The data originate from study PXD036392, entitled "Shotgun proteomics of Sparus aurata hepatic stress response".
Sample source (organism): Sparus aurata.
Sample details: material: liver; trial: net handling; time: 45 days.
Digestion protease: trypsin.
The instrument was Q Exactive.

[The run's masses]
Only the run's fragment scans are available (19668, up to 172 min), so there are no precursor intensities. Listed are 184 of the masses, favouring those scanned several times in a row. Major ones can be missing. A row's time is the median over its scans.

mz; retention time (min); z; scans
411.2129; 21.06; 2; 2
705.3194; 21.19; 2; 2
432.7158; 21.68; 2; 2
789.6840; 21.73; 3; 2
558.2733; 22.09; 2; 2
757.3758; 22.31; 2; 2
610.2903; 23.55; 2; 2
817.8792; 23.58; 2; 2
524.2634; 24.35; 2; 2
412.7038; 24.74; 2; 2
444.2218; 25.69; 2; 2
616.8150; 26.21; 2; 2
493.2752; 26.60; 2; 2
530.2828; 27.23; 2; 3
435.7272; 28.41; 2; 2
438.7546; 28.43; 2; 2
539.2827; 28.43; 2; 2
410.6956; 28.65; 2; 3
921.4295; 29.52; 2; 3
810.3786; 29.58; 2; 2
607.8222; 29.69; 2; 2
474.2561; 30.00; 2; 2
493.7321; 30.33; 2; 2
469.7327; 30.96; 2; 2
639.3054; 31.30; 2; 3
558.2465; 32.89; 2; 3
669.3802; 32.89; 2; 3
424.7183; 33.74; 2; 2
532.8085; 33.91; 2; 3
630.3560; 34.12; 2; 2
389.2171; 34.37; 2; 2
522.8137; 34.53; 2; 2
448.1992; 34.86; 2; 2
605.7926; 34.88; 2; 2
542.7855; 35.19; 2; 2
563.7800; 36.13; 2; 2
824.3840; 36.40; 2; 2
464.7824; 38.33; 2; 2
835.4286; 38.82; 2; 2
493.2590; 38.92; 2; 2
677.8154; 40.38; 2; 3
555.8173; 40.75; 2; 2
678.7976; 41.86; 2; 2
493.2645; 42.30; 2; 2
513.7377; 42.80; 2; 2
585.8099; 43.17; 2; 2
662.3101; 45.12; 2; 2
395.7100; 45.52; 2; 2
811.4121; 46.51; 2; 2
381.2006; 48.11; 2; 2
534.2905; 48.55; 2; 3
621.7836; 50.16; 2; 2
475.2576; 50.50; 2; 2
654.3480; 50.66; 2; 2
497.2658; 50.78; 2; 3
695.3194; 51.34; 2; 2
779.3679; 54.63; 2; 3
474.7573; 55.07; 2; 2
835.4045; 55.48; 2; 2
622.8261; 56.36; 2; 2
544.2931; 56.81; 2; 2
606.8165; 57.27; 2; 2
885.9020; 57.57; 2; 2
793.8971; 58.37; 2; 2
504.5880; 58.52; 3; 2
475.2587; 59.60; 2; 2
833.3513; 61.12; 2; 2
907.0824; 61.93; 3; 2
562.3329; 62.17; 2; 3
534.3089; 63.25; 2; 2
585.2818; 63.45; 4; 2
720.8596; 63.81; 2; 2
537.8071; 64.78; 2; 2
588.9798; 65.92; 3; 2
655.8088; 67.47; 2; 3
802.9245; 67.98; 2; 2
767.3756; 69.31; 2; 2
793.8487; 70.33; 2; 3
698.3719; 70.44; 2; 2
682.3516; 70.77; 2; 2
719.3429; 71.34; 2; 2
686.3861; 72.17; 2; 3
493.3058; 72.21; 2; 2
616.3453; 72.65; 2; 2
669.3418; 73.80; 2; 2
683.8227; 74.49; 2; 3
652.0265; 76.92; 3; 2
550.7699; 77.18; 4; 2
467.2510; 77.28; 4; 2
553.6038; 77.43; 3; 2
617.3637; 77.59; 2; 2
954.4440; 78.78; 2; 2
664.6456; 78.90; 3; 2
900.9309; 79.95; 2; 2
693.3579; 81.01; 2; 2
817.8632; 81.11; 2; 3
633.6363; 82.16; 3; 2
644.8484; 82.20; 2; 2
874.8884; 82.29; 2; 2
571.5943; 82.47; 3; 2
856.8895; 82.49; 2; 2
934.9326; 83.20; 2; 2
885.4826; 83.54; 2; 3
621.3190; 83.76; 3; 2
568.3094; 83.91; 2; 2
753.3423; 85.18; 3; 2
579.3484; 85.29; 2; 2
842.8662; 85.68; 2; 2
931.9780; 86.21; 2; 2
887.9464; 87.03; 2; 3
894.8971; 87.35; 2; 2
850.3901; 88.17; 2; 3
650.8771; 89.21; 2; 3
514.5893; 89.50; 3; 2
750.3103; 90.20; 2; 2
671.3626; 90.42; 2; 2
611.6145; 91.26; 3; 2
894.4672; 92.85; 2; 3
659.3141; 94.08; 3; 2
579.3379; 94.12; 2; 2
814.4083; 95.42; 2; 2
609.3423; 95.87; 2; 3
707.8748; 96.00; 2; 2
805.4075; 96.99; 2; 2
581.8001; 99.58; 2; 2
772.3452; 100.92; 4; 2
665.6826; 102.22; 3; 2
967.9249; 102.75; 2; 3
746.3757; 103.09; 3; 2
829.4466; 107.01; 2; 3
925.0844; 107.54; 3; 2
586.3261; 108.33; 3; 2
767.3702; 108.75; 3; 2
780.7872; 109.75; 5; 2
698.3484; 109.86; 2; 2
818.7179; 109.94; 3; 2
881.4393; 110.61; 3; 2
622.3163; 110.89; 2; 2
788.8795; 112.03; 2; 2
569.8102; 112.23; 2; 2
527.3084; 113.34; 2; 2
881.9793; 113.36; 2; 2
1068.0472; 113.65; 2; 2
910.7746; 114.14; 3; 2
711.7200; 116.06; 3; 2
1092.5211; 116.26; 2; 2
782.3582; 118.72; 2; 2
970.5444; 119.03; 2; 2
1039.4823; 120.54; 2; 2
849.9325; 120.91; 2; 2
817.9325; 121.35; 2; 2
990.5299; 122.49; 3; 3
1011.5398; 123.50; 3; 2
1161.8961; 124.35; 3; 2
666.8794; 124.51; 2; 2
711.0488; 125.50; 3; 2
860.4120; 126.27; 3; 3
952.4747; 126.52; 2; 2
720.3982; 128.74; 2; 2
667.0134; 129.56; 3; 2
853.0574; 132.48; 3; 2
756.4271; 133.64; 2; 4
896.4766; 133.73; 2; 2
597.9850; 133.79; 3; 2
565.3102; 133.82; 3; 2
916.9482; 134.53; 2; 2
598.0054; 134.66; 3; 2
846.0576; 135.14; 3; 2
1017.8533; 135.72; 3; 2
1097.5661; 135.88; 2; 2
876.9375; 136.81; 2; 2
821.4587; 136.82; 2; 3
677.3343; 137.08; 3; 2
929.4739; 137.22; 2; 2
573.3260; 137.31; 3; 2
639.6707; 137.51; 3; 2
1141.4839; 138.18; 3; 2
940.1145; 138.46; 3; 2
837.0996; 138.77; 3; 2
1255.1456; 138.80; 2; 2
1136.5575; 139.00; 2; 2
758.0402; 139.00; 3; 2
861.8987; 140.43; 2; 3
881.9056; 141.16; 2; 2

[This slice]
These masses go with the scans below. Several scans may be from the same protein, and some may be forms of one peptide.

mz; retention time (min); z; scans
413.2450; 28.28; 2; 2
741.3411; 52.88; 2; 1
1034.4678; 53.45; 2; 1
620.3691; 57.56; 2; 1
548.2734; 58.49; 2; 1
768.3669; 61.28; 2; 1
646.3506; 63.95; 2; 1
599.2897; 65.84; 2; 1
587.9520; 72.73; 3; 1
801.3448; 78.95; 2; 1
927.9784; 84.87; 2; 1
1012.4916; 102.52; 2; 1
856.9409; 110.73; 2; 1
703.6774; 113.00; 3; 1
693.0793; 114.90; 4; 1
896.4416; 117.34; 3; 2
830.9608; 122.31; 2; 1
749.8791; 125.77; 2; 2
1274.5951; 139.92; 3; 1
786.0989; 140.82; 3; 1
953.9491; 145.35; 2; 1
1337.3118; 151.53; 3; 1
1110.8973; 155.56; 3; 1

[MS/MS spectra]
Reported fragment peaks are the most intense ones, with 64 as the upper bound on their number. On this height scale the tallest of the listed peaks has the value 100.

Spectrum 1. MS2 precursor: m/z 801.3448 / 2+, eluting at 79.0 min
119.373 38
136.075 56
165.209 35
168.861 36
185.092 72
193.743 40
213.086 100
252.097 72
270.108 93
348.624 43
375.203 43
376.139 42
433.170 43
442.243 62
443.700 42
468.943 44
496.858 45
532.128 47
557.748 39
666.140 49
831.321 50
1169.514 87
What each peak is: 1169.514 (y10+) | 213.086 (b2+) | 270.108 (b3+) | 433.170 (b4+) | 252.097 (b3-H2O+) | 185.092 (a2+) | 136.075 (immonium Y)
Suggested sequence: DPGYSC[Carbamidomethyl]EMLESSVK
Confidence in the match: low
From: Mitochondrial enolase superfamily member 1 (ENOSF1, A0A671VHM4), if the peptide is right

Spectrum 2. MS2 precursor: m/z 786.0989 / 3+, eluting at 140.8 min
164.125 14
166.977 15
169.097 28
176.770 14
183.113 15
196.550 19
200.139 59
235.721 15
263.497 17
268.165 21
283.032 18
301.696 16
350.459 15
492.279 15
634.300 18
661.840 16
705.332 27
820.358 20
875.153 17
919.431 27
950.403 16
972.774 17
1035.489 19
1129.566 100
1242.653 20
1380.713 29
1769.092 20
What each peak is: 705.332 (y5+) | 820.358 (y6+) | 919.431 (y7+) | 1129.566 (y9+) | 1242.653 (y10+) | 200.139 (a2+) | 169.097 (internal PA) | 268.165 (internal PAV)
Suggested sequence: NLPAVLQQIHLPIVDEQIC[Carbamidomethyl]R
Confidence in the match: high
From: Prothrombin (f2, A0A671UFW5)

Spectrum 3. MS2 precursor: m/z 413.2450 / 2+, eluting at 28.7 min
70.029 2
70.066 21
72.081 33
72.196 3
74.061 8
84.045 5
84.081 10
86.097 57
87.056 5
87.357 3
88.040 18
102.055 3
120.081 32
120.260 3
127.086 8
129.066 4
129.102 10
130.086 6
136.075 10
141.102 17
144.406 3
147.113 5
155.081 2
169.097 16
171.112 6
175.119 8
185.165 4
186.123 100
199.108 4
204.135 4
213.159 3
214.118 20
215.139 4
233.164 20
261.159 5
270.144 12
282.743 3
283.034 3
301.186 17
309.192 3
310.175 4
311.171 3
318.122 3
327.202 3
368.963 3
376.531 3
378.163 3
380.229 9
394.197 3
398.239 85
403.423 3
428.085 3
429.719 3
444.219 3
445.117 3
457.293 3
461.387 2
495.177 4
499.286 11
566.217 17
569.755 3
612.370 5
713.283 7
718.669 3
What each peak is: 147.113 (y1+) | 204.135 (y2+) | 301.186 (y3+) | 398.239 (y4+) | 499.286 (y5+) | 612.370 (y6+) | 214.118 (b2+) | 327.202 (b3+) | 129.102 (y1-H2O+) | 130.086 (y1-NH3+) | 380.229 (y4-H2O+) | 309.192 (b3-H2O+) | 310.175 (b3-NH3+) | 87.056 (a1+) | 186.123 (a2+) | 127.086 (internal PG-CO) | 155.081 (internal PG) | 171.112 (internal TP-CO) | 185.165 (internal VL-CO) | 199.108 (internal TP) | 213.159 (internal VL) | 215.139 (internal LT) | 70.066 (immonium P) | 72.081 (immonium V) | 74.061 (immonium T) | 84.081 (immonium K-NH3) | 86.097 (immonium L/I)
Suggested sequence: NVLTPPGK
Confidence in the match: very high
From: Mitochondrial carnitine/acylcarnitine carrier protein (SLC25A20, A0A671YU53)

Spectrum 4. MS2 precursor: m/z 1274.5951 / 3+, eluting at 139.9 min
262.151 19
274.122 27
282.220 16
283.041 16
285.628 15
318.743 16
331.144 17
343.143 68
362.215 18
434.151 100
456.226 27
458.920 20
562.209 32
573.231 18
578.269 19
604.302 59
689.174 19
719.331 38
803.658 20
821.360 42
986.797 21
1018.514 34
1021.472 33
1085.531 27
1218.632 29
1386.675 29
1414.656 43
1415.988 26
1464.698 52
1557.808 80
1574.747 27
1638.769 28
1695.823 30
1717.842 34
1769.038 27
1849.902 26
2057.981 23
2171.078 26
What each peak is: 262.151 (y2+) | 604.302 (y5+) | 719.331 (y6+) | 1018.514 (y9+) | 1218.632 (y11+) | 1557.808 (y14+) | 1717.842 (y15+) | 1085.531 (y19++) | 274.122 (b2+) | 434.151 (b3+) | 331.144 (internal C[Carbamidomethyl]IG)
Suggested sequence: IC[Carbamidomethyl]C[Carbamidomethyl]IGAGYVGGPTC[Carbamidomethyl]SVIAHMC[Carbamidomethyl]PEITVTVVDVNESR
Confidence in the match: high
From: UDP-glucose 6-dehydrogenase (UGDH, A0A671TG73)

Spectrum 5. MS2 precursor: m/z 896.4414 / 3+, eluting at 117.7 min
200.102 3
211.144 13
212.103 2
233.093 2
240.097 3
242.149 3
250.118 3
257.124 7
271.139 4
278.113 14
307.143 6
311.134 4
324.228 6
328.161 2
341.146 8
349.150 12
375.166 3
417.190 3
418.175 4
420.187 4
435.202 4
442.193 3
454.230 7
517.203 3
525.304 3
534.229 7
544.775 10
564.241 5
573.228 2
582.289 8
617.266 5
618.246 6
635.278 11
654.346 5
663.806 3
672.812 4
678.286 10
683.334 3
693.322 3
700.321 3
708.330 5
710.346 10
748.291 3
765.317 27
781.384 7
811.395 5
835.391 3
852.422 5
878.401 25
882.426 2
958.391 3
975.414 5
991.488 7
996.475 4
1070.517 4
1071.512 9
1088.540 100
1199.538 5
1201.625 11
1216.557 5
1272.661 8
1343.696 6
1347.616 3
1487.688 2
What each peak is: 307.143 (y2+) | 435.202 (y3+) | 564.241 (y4+) | 678.286 (y5+) | 765.317 (y6+) | 878.401 (y7+) | 991.488 (y8+) | 1088.540 (y9+) | 544.775 (y9++) | 1201.625 (y10+) | 1272.661 (y11+) | 1343.696 (y12+) | 278.113 (b2+) | 349.150 (b3+) | 420.187 (b4+) | 534.229 (b5+) | 635.278 (b6+) | 975.414 (b9+) | 1216.557 (b11+) | 417.190 (y3-H2O+) | 418.175 (y3-NH3+) | 748.291 (y6-NH3+) | 1071.512 (y9-NH3+) | 517.203 (b5-NH3+) | 617.266 (b6-H2O+) | 618.246 (b6-NH3+) | 958.391 (b9-NH3+) | 1199.538 (b11-NH3+) | 250.118 (a2+) | 200.102 (internal QA) | 211.144 (internal LP) | 212.103 (internal PN) | 242.149 (internal LQ) | 257.124 (internal QQ) | 271.139 (internal QAA) | 324.228 (internal LPL) | 328.161 (internal QQA) | 341.146 (internal PNE) | 442.193 (internal TPNE) | 454.230 (internal PNEL) | 525.304 (internal PLLSN) | 582.289 (internal PNELQ) | 654.346 (internal PLLSNE) | 710.346 (internal PNELQQ)
Suggested sequence: YNAANTPNELQQAALPLLSNEQC[Carbamidomethyl]K
Confidence in the match: very high
From: chymotrypsin (Q4QY74)

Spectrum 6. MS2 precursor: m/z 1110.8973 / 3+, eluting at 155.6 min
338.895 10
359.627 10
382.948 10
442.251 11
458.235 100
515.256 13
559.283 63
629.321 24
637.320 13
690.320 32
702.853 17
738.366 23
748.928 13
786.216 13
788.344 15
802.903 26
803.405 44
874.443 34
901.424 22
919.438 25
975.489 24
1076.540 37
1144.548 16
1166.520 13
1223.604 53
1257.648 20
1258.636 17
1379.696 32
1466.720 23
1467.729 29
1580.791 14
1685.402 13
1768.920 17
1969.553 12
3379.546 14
What each peak is: 458.235 (y4+) | 559.283 (y5+) | 690.320 (y6+) | 803.405 (y7+) | 874.443 (y8+) | 975.489 (y9+) | 1076.540 (y10+) | 1223.604 (y11+) | 1379.696 (y13+) | 1466.720 (y14+) | 919.438 (b8+) | 1144.548 (b10+) | 637.320 (b6-H2O+) | 738.366 (b7-H2O+) | 901.424 (b8-H2O+) | 1467.729 (y14+ isotope)
Suggested sequence: TPDDILTYPQLFAAGM[Oxidation]LSGVFTTAIMTPGER picked at isotope +1
Confidence in the match: high
From: Mitochondrial carnitine/acylcarnitine carrier protein (SLC25A20, A0A671YU53)

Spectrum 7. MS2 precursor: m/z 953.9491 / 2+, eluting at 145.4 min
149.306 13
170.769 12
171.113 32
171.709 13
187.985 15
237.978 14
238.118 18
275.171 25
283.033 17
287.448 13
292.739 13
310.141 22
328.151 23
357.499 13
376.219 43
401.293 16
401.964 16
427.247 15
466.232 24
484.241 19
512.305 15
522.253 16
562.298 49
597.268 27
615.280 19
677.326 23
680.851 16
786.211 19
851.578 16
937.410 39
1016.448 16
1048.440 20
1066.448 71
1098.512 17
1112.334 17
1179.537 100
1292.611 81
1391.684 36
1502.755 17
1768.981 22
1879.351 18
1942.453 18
What each peak is: 275.171 (y3+) | 376.219 (y4+) | 562.298 (y5+) | 677.326 (y6+) | 937.410 (y8+) | 1066.448 (y9+) | 1179.537 (y10+) | 1292.611 (y11+) | 1391.684 (y12+) | 615.280 (b6+) | 1048.440 (y9-H2O+) | 597.268 (b6-H2O+) | 310.141 (internal PTE-H2O) | 328.151 (internal PTE)
Suggested sequence: MGPTEVLIEMEDWTGAK
Confidence in the match: very high
From: Fibrinogen beta chain (fgb, A0A671UJ46)

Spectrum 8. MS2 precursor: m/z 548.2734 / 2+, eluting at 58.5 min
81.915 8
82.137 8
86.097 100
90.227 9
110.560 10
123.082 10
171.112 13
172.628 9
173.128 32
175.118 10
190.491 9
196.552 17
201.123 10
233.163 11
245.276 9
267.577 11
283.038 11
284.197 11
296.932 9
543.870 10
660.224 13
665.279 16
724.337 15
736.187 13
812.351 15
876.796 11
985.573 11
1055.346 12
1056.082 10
What each peak is: 175.118 (y1+) | 665.279 (y6+) | 812.351 (y7+) | 171.112 (b2+) | 284.197 (b3+) | 86.097 (immonium L/I)
Suggested sequence: IGLFNSSSDR
Confidence in the match: high
From: Glycogen [starch] synthase (GYS1, A0A671VQQ0)

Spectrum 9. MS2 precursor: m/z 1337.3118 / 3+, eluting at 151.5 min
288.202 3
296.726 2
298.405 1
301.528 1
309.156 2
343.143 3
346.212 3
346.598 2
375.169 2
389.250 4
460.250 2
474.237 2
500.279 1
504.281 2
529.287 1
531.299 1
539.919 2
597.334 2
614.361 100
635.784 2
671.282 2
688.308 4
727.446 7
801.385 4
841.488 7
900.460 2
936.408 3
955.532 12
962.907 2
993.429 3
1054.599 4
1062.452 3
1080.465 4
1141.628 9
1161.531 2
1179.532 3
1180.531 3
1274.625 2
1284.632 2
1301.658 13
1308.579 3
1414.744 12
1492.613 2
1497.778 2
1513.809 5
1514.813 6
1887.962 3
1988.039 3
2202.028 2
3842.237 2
What each peak is: 288.202 (y2+) | 389.250 (y3+) | 614.361 (y5+) | 727.446 (y6+) | 841.488 (y7+) | 955.532 (y8+) | 1054.599 (y9+) | 1141.628 (y10+) | 1301.658 (y11+) | 1414.744 (y12+) | 1513.809 (y13+) | 1887.962 (y16+) | 346.212 (b3+) | 504.281 (b5+) | 936.408 (b9+) | 993.429 (b10+) | 1080.465 (b11+) | 1179.532 (b12+) | 1308.579 (b13+) | 500.279 (y4-NH3+) | 597.334 (y5-NH3+) | 1284.632 (y11-NH3+) | 1062.452 (b11-H2O+) | 1161.531 (b12-H2O+) | 375.169 (internal C[Carbamidomethyl]TL) | 474.237 (internal VC[Carbamidomethyl]TL) | 1180.531 (b12+ isotope) | 1514.813 (y13+ isotope)
Suggested sequence: FVVASGEDMGSVEDESVDAVVC[Carbamidomethyl]TLVLC[Carbamidomethyl]SVNNIPQTLR
Confidence in the match: very high
From: Thiol methyltransferase 1A (TMT1A, A0A671XVH7)

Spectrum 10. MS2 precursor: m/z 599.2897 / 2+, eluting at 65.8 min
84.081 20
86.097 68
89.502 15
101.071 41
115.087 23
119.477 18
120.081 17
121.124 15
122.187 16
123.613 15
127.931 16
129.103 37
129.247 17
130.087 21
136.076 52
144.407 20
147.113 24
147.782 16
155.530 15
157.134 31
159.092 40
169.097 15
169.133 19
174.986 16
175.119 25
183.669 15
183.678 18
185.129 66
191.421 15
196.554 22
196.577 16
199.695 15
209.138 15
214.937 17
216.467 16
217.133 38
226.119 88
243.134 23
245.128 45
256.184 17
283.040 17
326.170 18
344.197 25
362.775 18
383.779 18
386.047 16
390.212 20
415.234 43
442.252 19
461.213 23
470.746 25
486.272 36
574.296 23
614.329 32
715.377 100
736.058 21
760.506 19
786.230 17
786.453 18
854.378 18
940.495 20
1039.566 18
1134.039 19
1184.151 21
What each peak is: no ion series assigned
Suggested sequence: no reliable match

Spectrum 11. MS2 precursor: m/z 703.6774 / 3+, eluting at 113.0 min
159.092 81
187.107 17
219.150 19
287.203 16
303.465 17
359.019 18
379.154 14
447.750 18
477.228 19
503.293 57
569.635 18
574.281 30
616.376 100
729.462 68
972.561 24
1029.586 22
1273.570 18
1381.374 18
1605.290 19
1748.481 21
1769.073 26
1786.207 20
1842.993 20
What each peak is: 503.293 (y4+) | 616.376 (y5+) | 729.462 (y6+) | 972.561 (y8+) | 1029.586 (y9+) | 219.150 (a2+) | 159.092 (immonium W)
Suggested sequence: VFC[Carbamidomethyl]DQTSQNGGWLLIQSR
Confidence in the match: high
From: Fibrinogen beta chain (fgb, A0A671UJ46)

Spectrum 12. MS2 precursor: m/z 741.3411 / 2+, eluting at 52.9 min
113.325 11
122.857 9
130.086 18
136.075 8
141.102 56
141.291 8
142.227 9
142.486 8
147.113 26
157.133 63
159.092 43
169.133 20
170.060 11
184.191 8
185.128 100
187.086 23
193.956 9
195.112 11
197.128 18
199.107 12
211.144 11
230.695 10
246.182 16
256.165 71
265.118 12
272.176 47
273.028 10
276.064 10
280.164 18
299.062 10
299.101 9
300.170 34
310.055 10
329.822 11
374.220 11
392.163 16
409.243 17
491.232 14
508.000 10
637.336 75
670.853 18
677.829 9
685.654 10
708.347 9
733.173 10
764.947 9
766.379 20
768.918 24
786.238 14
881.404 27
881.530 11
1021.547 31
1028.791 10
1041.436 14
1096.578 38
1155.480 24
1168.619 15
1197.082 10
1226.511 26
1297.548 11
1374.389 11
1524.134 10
What each peak is: 147.113 (y1+) | 246.182 (y2+) | 409.243 (y3+) | 637.336 (y5+) | 766.379 (y6+) | 881.404 (y7+) | 1041.436 (y8+) | 1155.480 (y9+) | 1226.511 (y10+) | 1297.548 (y11+) | 185.128 (b2+) | 256.165 (b3+) | 130.086 (y1-NH3+) | 157.133 (a2+) | 276.064 (internal C[Carbamidomethyl]D) | 392.163 (internal PMY) | 491.232 (internal PMYV) | 136.075 (immonium Y)
Suggested sequence: ALAANC[Carbamidomethyl]DEPMYVK
Confidence in the match: very high
From: 40S ribosomal protein S12 (RPS12, A0A671VSQ1)

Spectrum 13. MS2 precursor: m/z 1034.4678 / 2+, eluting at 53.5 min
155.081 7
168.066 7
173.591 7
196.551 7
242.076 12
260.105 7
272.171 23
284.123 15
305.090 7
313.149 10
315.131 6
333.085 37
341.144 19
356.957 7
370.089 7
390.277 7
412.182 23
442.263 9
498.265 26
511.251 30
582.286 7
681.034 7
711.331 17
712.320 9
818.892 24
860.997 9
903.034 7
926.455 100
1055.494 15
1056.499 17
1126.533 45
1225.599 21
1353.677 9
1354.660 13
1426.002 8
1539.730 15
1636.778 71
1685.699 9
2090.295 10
What each peak is: 272.171 (y2+) | 498.265 (y4+) | 926.455 (y8+) | 1055.494 (y9+) | 1126.533 (y10+) | 1225.599 (y11+) | 1539.730 (y14+) | 1636.778 (y15+) | 818.892 (y15++) | 333.085 (b3+) | 711.331 (y6-NH3+) | 305.090 (a3+) | 155.081 (internal PG) | 260.105 (internal C[Carbamidomethyl]V) | 284.123 (internal PGE) | 315.131 (internal GEQ) | 412.182 (internal PGEQ) | 511.251 (internal PGEQV) | 582.286 (internal PGEQVA) | 1056.499 (y9+ isotope)
Suggested sequence: GDC[Carbamidomethyl]VPGEQVAEPTTEPEPR
Confidence in the match: very high
From: Protein AMBP (LOC115593154, A0A671WGZ9)

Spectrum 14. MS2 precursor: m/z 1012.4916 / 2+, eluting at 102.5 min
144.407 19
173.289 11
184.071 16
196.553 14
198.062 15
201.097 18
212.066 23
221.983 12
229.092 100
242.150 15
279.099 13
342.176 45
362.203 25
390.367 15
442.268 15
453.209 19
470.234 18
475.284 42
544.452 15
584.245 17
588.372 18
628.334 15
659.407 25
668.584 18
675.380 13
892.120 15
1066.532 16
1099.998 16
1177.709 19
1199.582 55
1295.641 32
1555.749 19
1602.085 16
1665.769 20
What each peak is: 362.203 (y3+) | 475.284 (y4+) | 588.372 (y5+) | 659.407 (y6+) | 1066.532 (y9+) | 1295.641 (y11+) | 229.092 (b2+) | 342.176 (b3+) | 470.234 (b4+) | 1665.769 (y14-NH3+) | 212.066 (b2-NH3+) | 453.209 (b4-NH3+) | 584.245 (b5-NH3+) | 201.097 (a2+) | 242.150 (internal IQ) | 279.099 (internal DY) | 442.268 (internal LLNT)
Suggested sequence: NNIQMQTQDYEALLNTK
Confidence in the match: very high
From: Keratin 18a, tandem duplicate 1 (LOC115585319, A0A671U6B7) (or a close relative)

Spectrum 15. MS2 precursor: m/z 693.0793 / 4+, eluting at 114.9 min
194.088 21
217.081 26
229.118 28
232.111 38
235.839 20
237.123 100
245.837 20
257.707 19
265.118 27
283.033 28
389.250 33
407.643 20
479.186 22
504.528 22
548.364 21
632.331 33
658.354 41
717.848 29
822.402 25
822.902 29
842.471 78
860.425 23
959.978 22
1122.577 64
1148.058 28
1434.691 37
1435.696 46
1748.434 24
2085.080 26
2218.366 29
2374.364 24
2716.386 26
What each peak is: 389.250 (y3+) | 632.331 (y5+) | 842.471 (y7+) | 1434.691 (y12+) | 717.848 (y12++) | 959.978 (y16++) | 217.081 (b2+) | 479.186 (internal PDHE) | 1435.696 (y12+ isotope)
Suggested sequence: TDC[Carbamidomethyl]VDIFYLHAPDHENPIQDTLR
Confidence in the match: high
From: Aldo-keto reductase family 7, member A3 (aflatoxin aldehyde reductase) (AKR7L, A0A671VY32)

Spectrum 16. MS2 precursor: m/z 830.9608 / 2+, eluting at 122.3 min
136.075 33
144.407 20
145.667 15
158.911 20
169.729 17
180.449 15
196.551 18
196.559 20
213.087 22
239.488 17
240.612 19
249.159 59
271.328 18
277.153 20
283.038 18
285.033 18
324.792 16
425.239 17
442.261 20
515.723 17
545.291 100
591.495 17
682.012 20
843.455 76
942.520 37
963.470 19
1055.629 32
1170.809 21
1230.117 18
What each peak is: 545.291 (y5+) | 843.455 (y8+) | 942.520 (y9+) | 277.153 (b2+) | 249.159 (a2+) | 213.087 (internal PD) | 425.239 (internal LPDV) | 136.075 (immonium Y)
Suggested sequence: LYESLLVGQLPDVSK
Confidence in the match: high
From: Glycogen [starch] synthase (GYS1, A0A671VQQ0)

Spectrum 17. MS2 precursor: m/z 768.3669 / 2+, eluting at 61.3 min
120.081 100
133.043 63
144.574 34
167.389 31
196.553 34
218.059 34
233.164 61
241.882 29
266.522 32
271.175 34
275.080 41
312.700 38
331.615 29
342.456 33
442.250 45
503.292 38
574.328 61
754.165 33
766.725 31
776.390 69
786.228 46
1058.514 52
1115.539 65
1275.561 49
What each peak is: 503.292 (y5+) | 574.328 (y6+) | 776.390 (y8+) | 1058.514 (y11+) | 1115.539 (y12+) | 1275.561 (y13+) | 233.164 (a2+) | 218.059 (internal C[Carbamidomethyl]G) | 275.080 (internal C[Carbamidomethyl]GG) | 120.081 (immonium F) | 133.043 (immonium C(cam))
Suggested sequence: FLC[Carbamidomethyl]GGPQSDAGLTGR
Confidence in the match: high
From: S-adenosylmethionine synthase (mat2al, A0A671WKB1)

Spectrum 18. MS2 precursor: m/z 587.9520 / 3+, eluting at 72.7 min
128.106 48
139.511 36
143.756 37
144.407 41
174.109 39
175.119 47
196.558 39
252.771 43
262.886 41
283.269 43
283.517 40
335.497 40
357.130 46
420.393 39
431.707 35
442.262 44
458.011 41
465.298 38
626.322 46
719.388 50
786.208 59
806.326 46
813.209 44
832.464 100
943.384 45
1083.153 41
What each peak is: 175.119 (y1+) | 719.388 (y6+) | 832.464 (y7+)
Suggested sequence: VTTC[Carbamidomethyl]MEHALTAQFPR
Confidence in the match: low
From: Retinol dehydrogenase 1 (rdh1, A0A671YT31), if the peptide is right

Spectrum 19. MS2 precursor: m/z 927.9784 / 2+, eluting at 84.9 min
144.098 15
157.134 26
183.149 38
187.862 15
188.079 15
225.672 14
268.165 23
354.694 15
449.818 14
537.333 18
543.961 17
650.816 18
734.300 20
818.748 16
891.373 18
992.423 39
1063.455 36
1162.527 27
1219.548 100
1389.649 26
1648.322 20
What each peak is: 891.373 (y7+) | 992.423 (y8+) | 1063.455 (y9+) | 1162.527 (y10+) | 1219.548 (y11+) | 1389.649 (y13+) | 157.134 (a2+) | 268.165 (internal PLG)
Suggested sequence: ALAPLGIGVATGEQC[Carbamidomethyl]QNR
Confidence in the match: high
From: Mitochondrial enolase superfamily member 1 (ENOSF1, A0A671VHM4)

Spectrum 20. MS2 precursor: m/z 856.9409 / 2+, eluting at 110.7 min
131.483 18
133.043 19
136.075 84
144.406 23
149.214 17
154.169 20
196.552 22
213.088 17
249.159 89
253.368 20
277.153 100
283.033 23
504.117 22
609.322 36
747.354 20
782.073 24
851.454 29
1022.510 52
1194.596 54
What each peak is: 609.322 (y5+) | 851.454 (y7+) | 1022.510 (y9+) | 1194.596 (y11+) | 277.153 (b2+) | 249.159 (a2+) | 136.075 (immonium Y)
Suggested sequence: YLLETAGNLEGLEYK
Confidence in the match: high
From: Nicotinamide phosphoribosyltransferase (NAMPT, A0A671Z1X5)

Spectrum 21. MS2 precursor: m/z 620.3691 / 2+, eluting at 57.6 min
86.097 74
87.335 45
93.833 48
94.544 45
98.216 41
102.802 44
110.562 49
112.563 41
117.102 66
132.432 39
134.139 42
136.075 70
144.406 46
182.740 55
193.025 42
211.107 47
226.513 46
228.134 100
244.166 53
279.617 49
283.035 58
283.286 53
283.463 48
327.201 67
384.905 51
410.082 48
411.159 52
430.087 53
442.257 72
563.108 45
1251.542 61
What each peak is: 244.166 (y2+) | 228.134 (b2+) | 327.201 (b3+) | 211.107 (b2-NH3+) | 86.097 (immonium L/I)
Suggested sequence: VQVIQETVVPK
Confidence in the match: high
From: Splicing factor 3A subunit 1 (SF3A1, A0A671UT06)

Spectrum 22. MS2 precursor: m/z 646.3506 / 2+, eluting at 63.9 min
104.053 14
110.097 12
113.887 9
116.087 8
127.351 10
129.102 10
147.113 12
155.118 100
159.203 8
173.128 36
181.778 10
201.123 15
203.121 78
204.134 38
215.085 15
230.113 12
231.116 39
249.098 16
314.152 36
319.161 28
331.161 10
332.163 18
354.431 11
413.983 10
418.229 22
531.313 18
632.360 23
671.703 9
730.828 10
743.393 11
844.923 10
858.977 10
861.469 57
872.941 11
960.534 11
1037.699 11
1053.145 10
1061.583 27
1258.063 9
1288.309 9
What each peak is: 147.113 (y1+) | 204.134 (y2+) | 319.161 (y3+) | 418.229 (y4+) | 531.313 (y5+) | 632.360 (y6+) | 861.469 (y8+) | 960.534 (y9+) | 1061.583 (y10+) | 231.116 (b2+) | 332.163 (b3+) | 129.102 (y1-H2O+) | 743.393 (y7-NH3+) | 314.152 (b3-H2O+) | 203.121 (a2+) | 173.128 (internal TV-CO) | 201.123 (internal TV) | 230.113 (internal TQ) | 331.161 (internal TQT) | 104.053 (immonium M)
Suggested sequence: VMTVTQTLVDGK
Confidence in the match: very high
From: Keratin 18a, tandem duplicate 1 (LOC115585319, A0A671U6B7) (or a close relative)

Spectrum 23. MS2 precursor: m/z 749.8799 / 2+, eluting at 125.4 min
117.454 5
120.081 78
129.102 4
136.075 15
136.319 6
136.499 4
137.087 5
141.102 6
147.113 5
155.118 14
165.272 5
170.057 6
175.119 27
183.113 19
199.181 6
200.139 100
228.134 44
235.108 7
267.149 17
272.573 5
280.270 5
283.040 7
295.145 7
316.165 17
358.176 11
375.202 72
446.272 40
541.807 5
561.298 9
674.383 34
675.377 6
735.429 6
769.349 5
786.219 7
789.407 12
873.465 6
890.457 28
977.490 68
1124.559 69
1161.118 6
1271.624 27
What each peak is: 175.119 (y1+) | 446.272 (y4+) | 561.298 (y5+) | 674.383 (y6+) | 789.407 (y7+) | 890.457 (y8+) | 977.490 (y9+) | 1124.559 (y10+) | 1271.624 (y11+) | 228.134 (b2+) | 375.202 (b3+) | 358.176 (b3-NH3+) | 200.139 (a2+) | 235.108 (internal FS) | 267.149 (internal FF-CO) | 295.145 (internal FF) | 120.081 (immonium F)
Suggested sequence: NLFFSTDIDSAIR
Confidence in the match: very high
From: UDP-glucose 6-dehydrogenase (UGDH, A0A671TG73)

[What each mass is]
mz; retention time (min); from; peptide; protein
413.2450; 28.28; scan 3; NVLTPPGK; SLC25A20
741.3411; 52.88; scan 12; ALAANC[Carbamidomethyl]DEPMYVK; RPS12
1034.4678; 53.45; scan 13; GDC[Carbamidomethyl]VPGEQVAEPTTEPEPR; Protein AMBP (A0A671WGZ9)
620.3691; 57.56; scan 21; VQVIQETVVPK; SF3A1
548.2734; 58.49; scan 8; IGLFNSSSDR; GYS1
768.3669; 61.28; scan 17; FLC[Carbamidomethyl]GGPQSDAGLTGR; mat2al
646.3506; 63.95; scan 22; VMTVTQTLVDGK; Keratin 18a, tandem duplicate 1 (A0A671U6B7) (or a close relative)
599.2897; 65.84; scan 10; unassigned; -
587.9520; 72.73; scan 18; VTTC[Carbamidomethyl]MEHALTAQFPR (uncertain); rdh1, if the peptide is right
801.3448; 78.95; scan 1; DPGYSC[Carbamidomethyl]EMLESSVK (uncertain); ENOSF1, if the peptide is right
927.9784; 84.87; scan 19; ALAPLGIGVATGEQC[Carbamidomethyl]QNR; ENOSF1
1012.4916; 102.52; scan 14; NNIQMQTQDYEALLNTK; Keratin 18a, tandem duplicate 1 (A0A671U6B7) (or a close relative)
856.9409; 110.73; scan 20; YLLETAGNLEGLEYK; NAMPT
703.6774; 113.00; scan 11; VFC[Carbamidomethyl]DQTSQNGGWLLIQSR; fgb
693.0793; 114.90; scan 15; TDC[Carbamidomethyl]VDIFYLHAPDHENPIQDTLR; AKR7L
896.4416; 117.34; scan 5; YNAANTPNELQQAALPLLSNEQC[Carbamidomethyl]K; chymotrypsin (Q4QY74)
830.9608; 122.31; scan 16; LYESLLVGQLPDVSK; GYS1
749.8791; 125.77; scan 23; NLFFSTDIDSAIR; UGDH
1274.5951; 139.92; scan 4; IC[Carbamidomethyl]C[Carbamidomethyl]IGAGYVGGPTC[Carbamidomethyl]SVIAHMC[Carbamidomethyl]PEITVTVVDVNESR; UGDH
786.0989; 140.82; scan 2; NLPAVLQQIHLPIVDEQIC[Carbamidomethyl]R; Prothrombin (A0A671UFW5)
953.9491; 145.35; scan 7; MGPTEVLIEMEDWTGAK; fgb
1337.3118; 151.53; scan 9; FVVASGEDMGSVEDESVDAVVC[Carbamidomethyl]TLVLC[Carbamidomethyl]SVNNIPQTLR; TMT1A
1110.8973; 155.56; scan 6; TPDDILTYPQLFAAGM[Oxidation]LSGVFTTAIMTPGER picked at isotope +1; SLC25A20

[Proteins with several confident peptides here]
- Scans 3 and 6: 2 peptides of Mitochondrial carnitine/acylcarnitine carrier protein (SLC25A20, A0A671YU53). These scans cover residues 103-133 and 195-202 of its 301 residues.
- Scans 4 and 23: 2 peptides of UDP-glucose 6-dehydrogenase (UGDH, A0A671TG73). These scans cover residues 7-41 and 68-80 of its 496 residues.
- Scans 7 and 11: 2 peptides of Fibrinogen beta chain (fgb, A0A671UJ46). These scans cover residues 270-287 and 336-352 of its 493 residues.
- Scans 8 and 16: 2 peptides of Glycogen [starch] synthase (GYS1, A0A671VQQ0). These scans cover residues 404-418 and 463-472 of its 722 residues.
- Scans 14 and 22: 2 peptides of Keratin 18a, tandem duplicate 1 (LOC115585319, A0A671U6B7). These scans cover residues 355-371 and 405-416 of its 427 residues.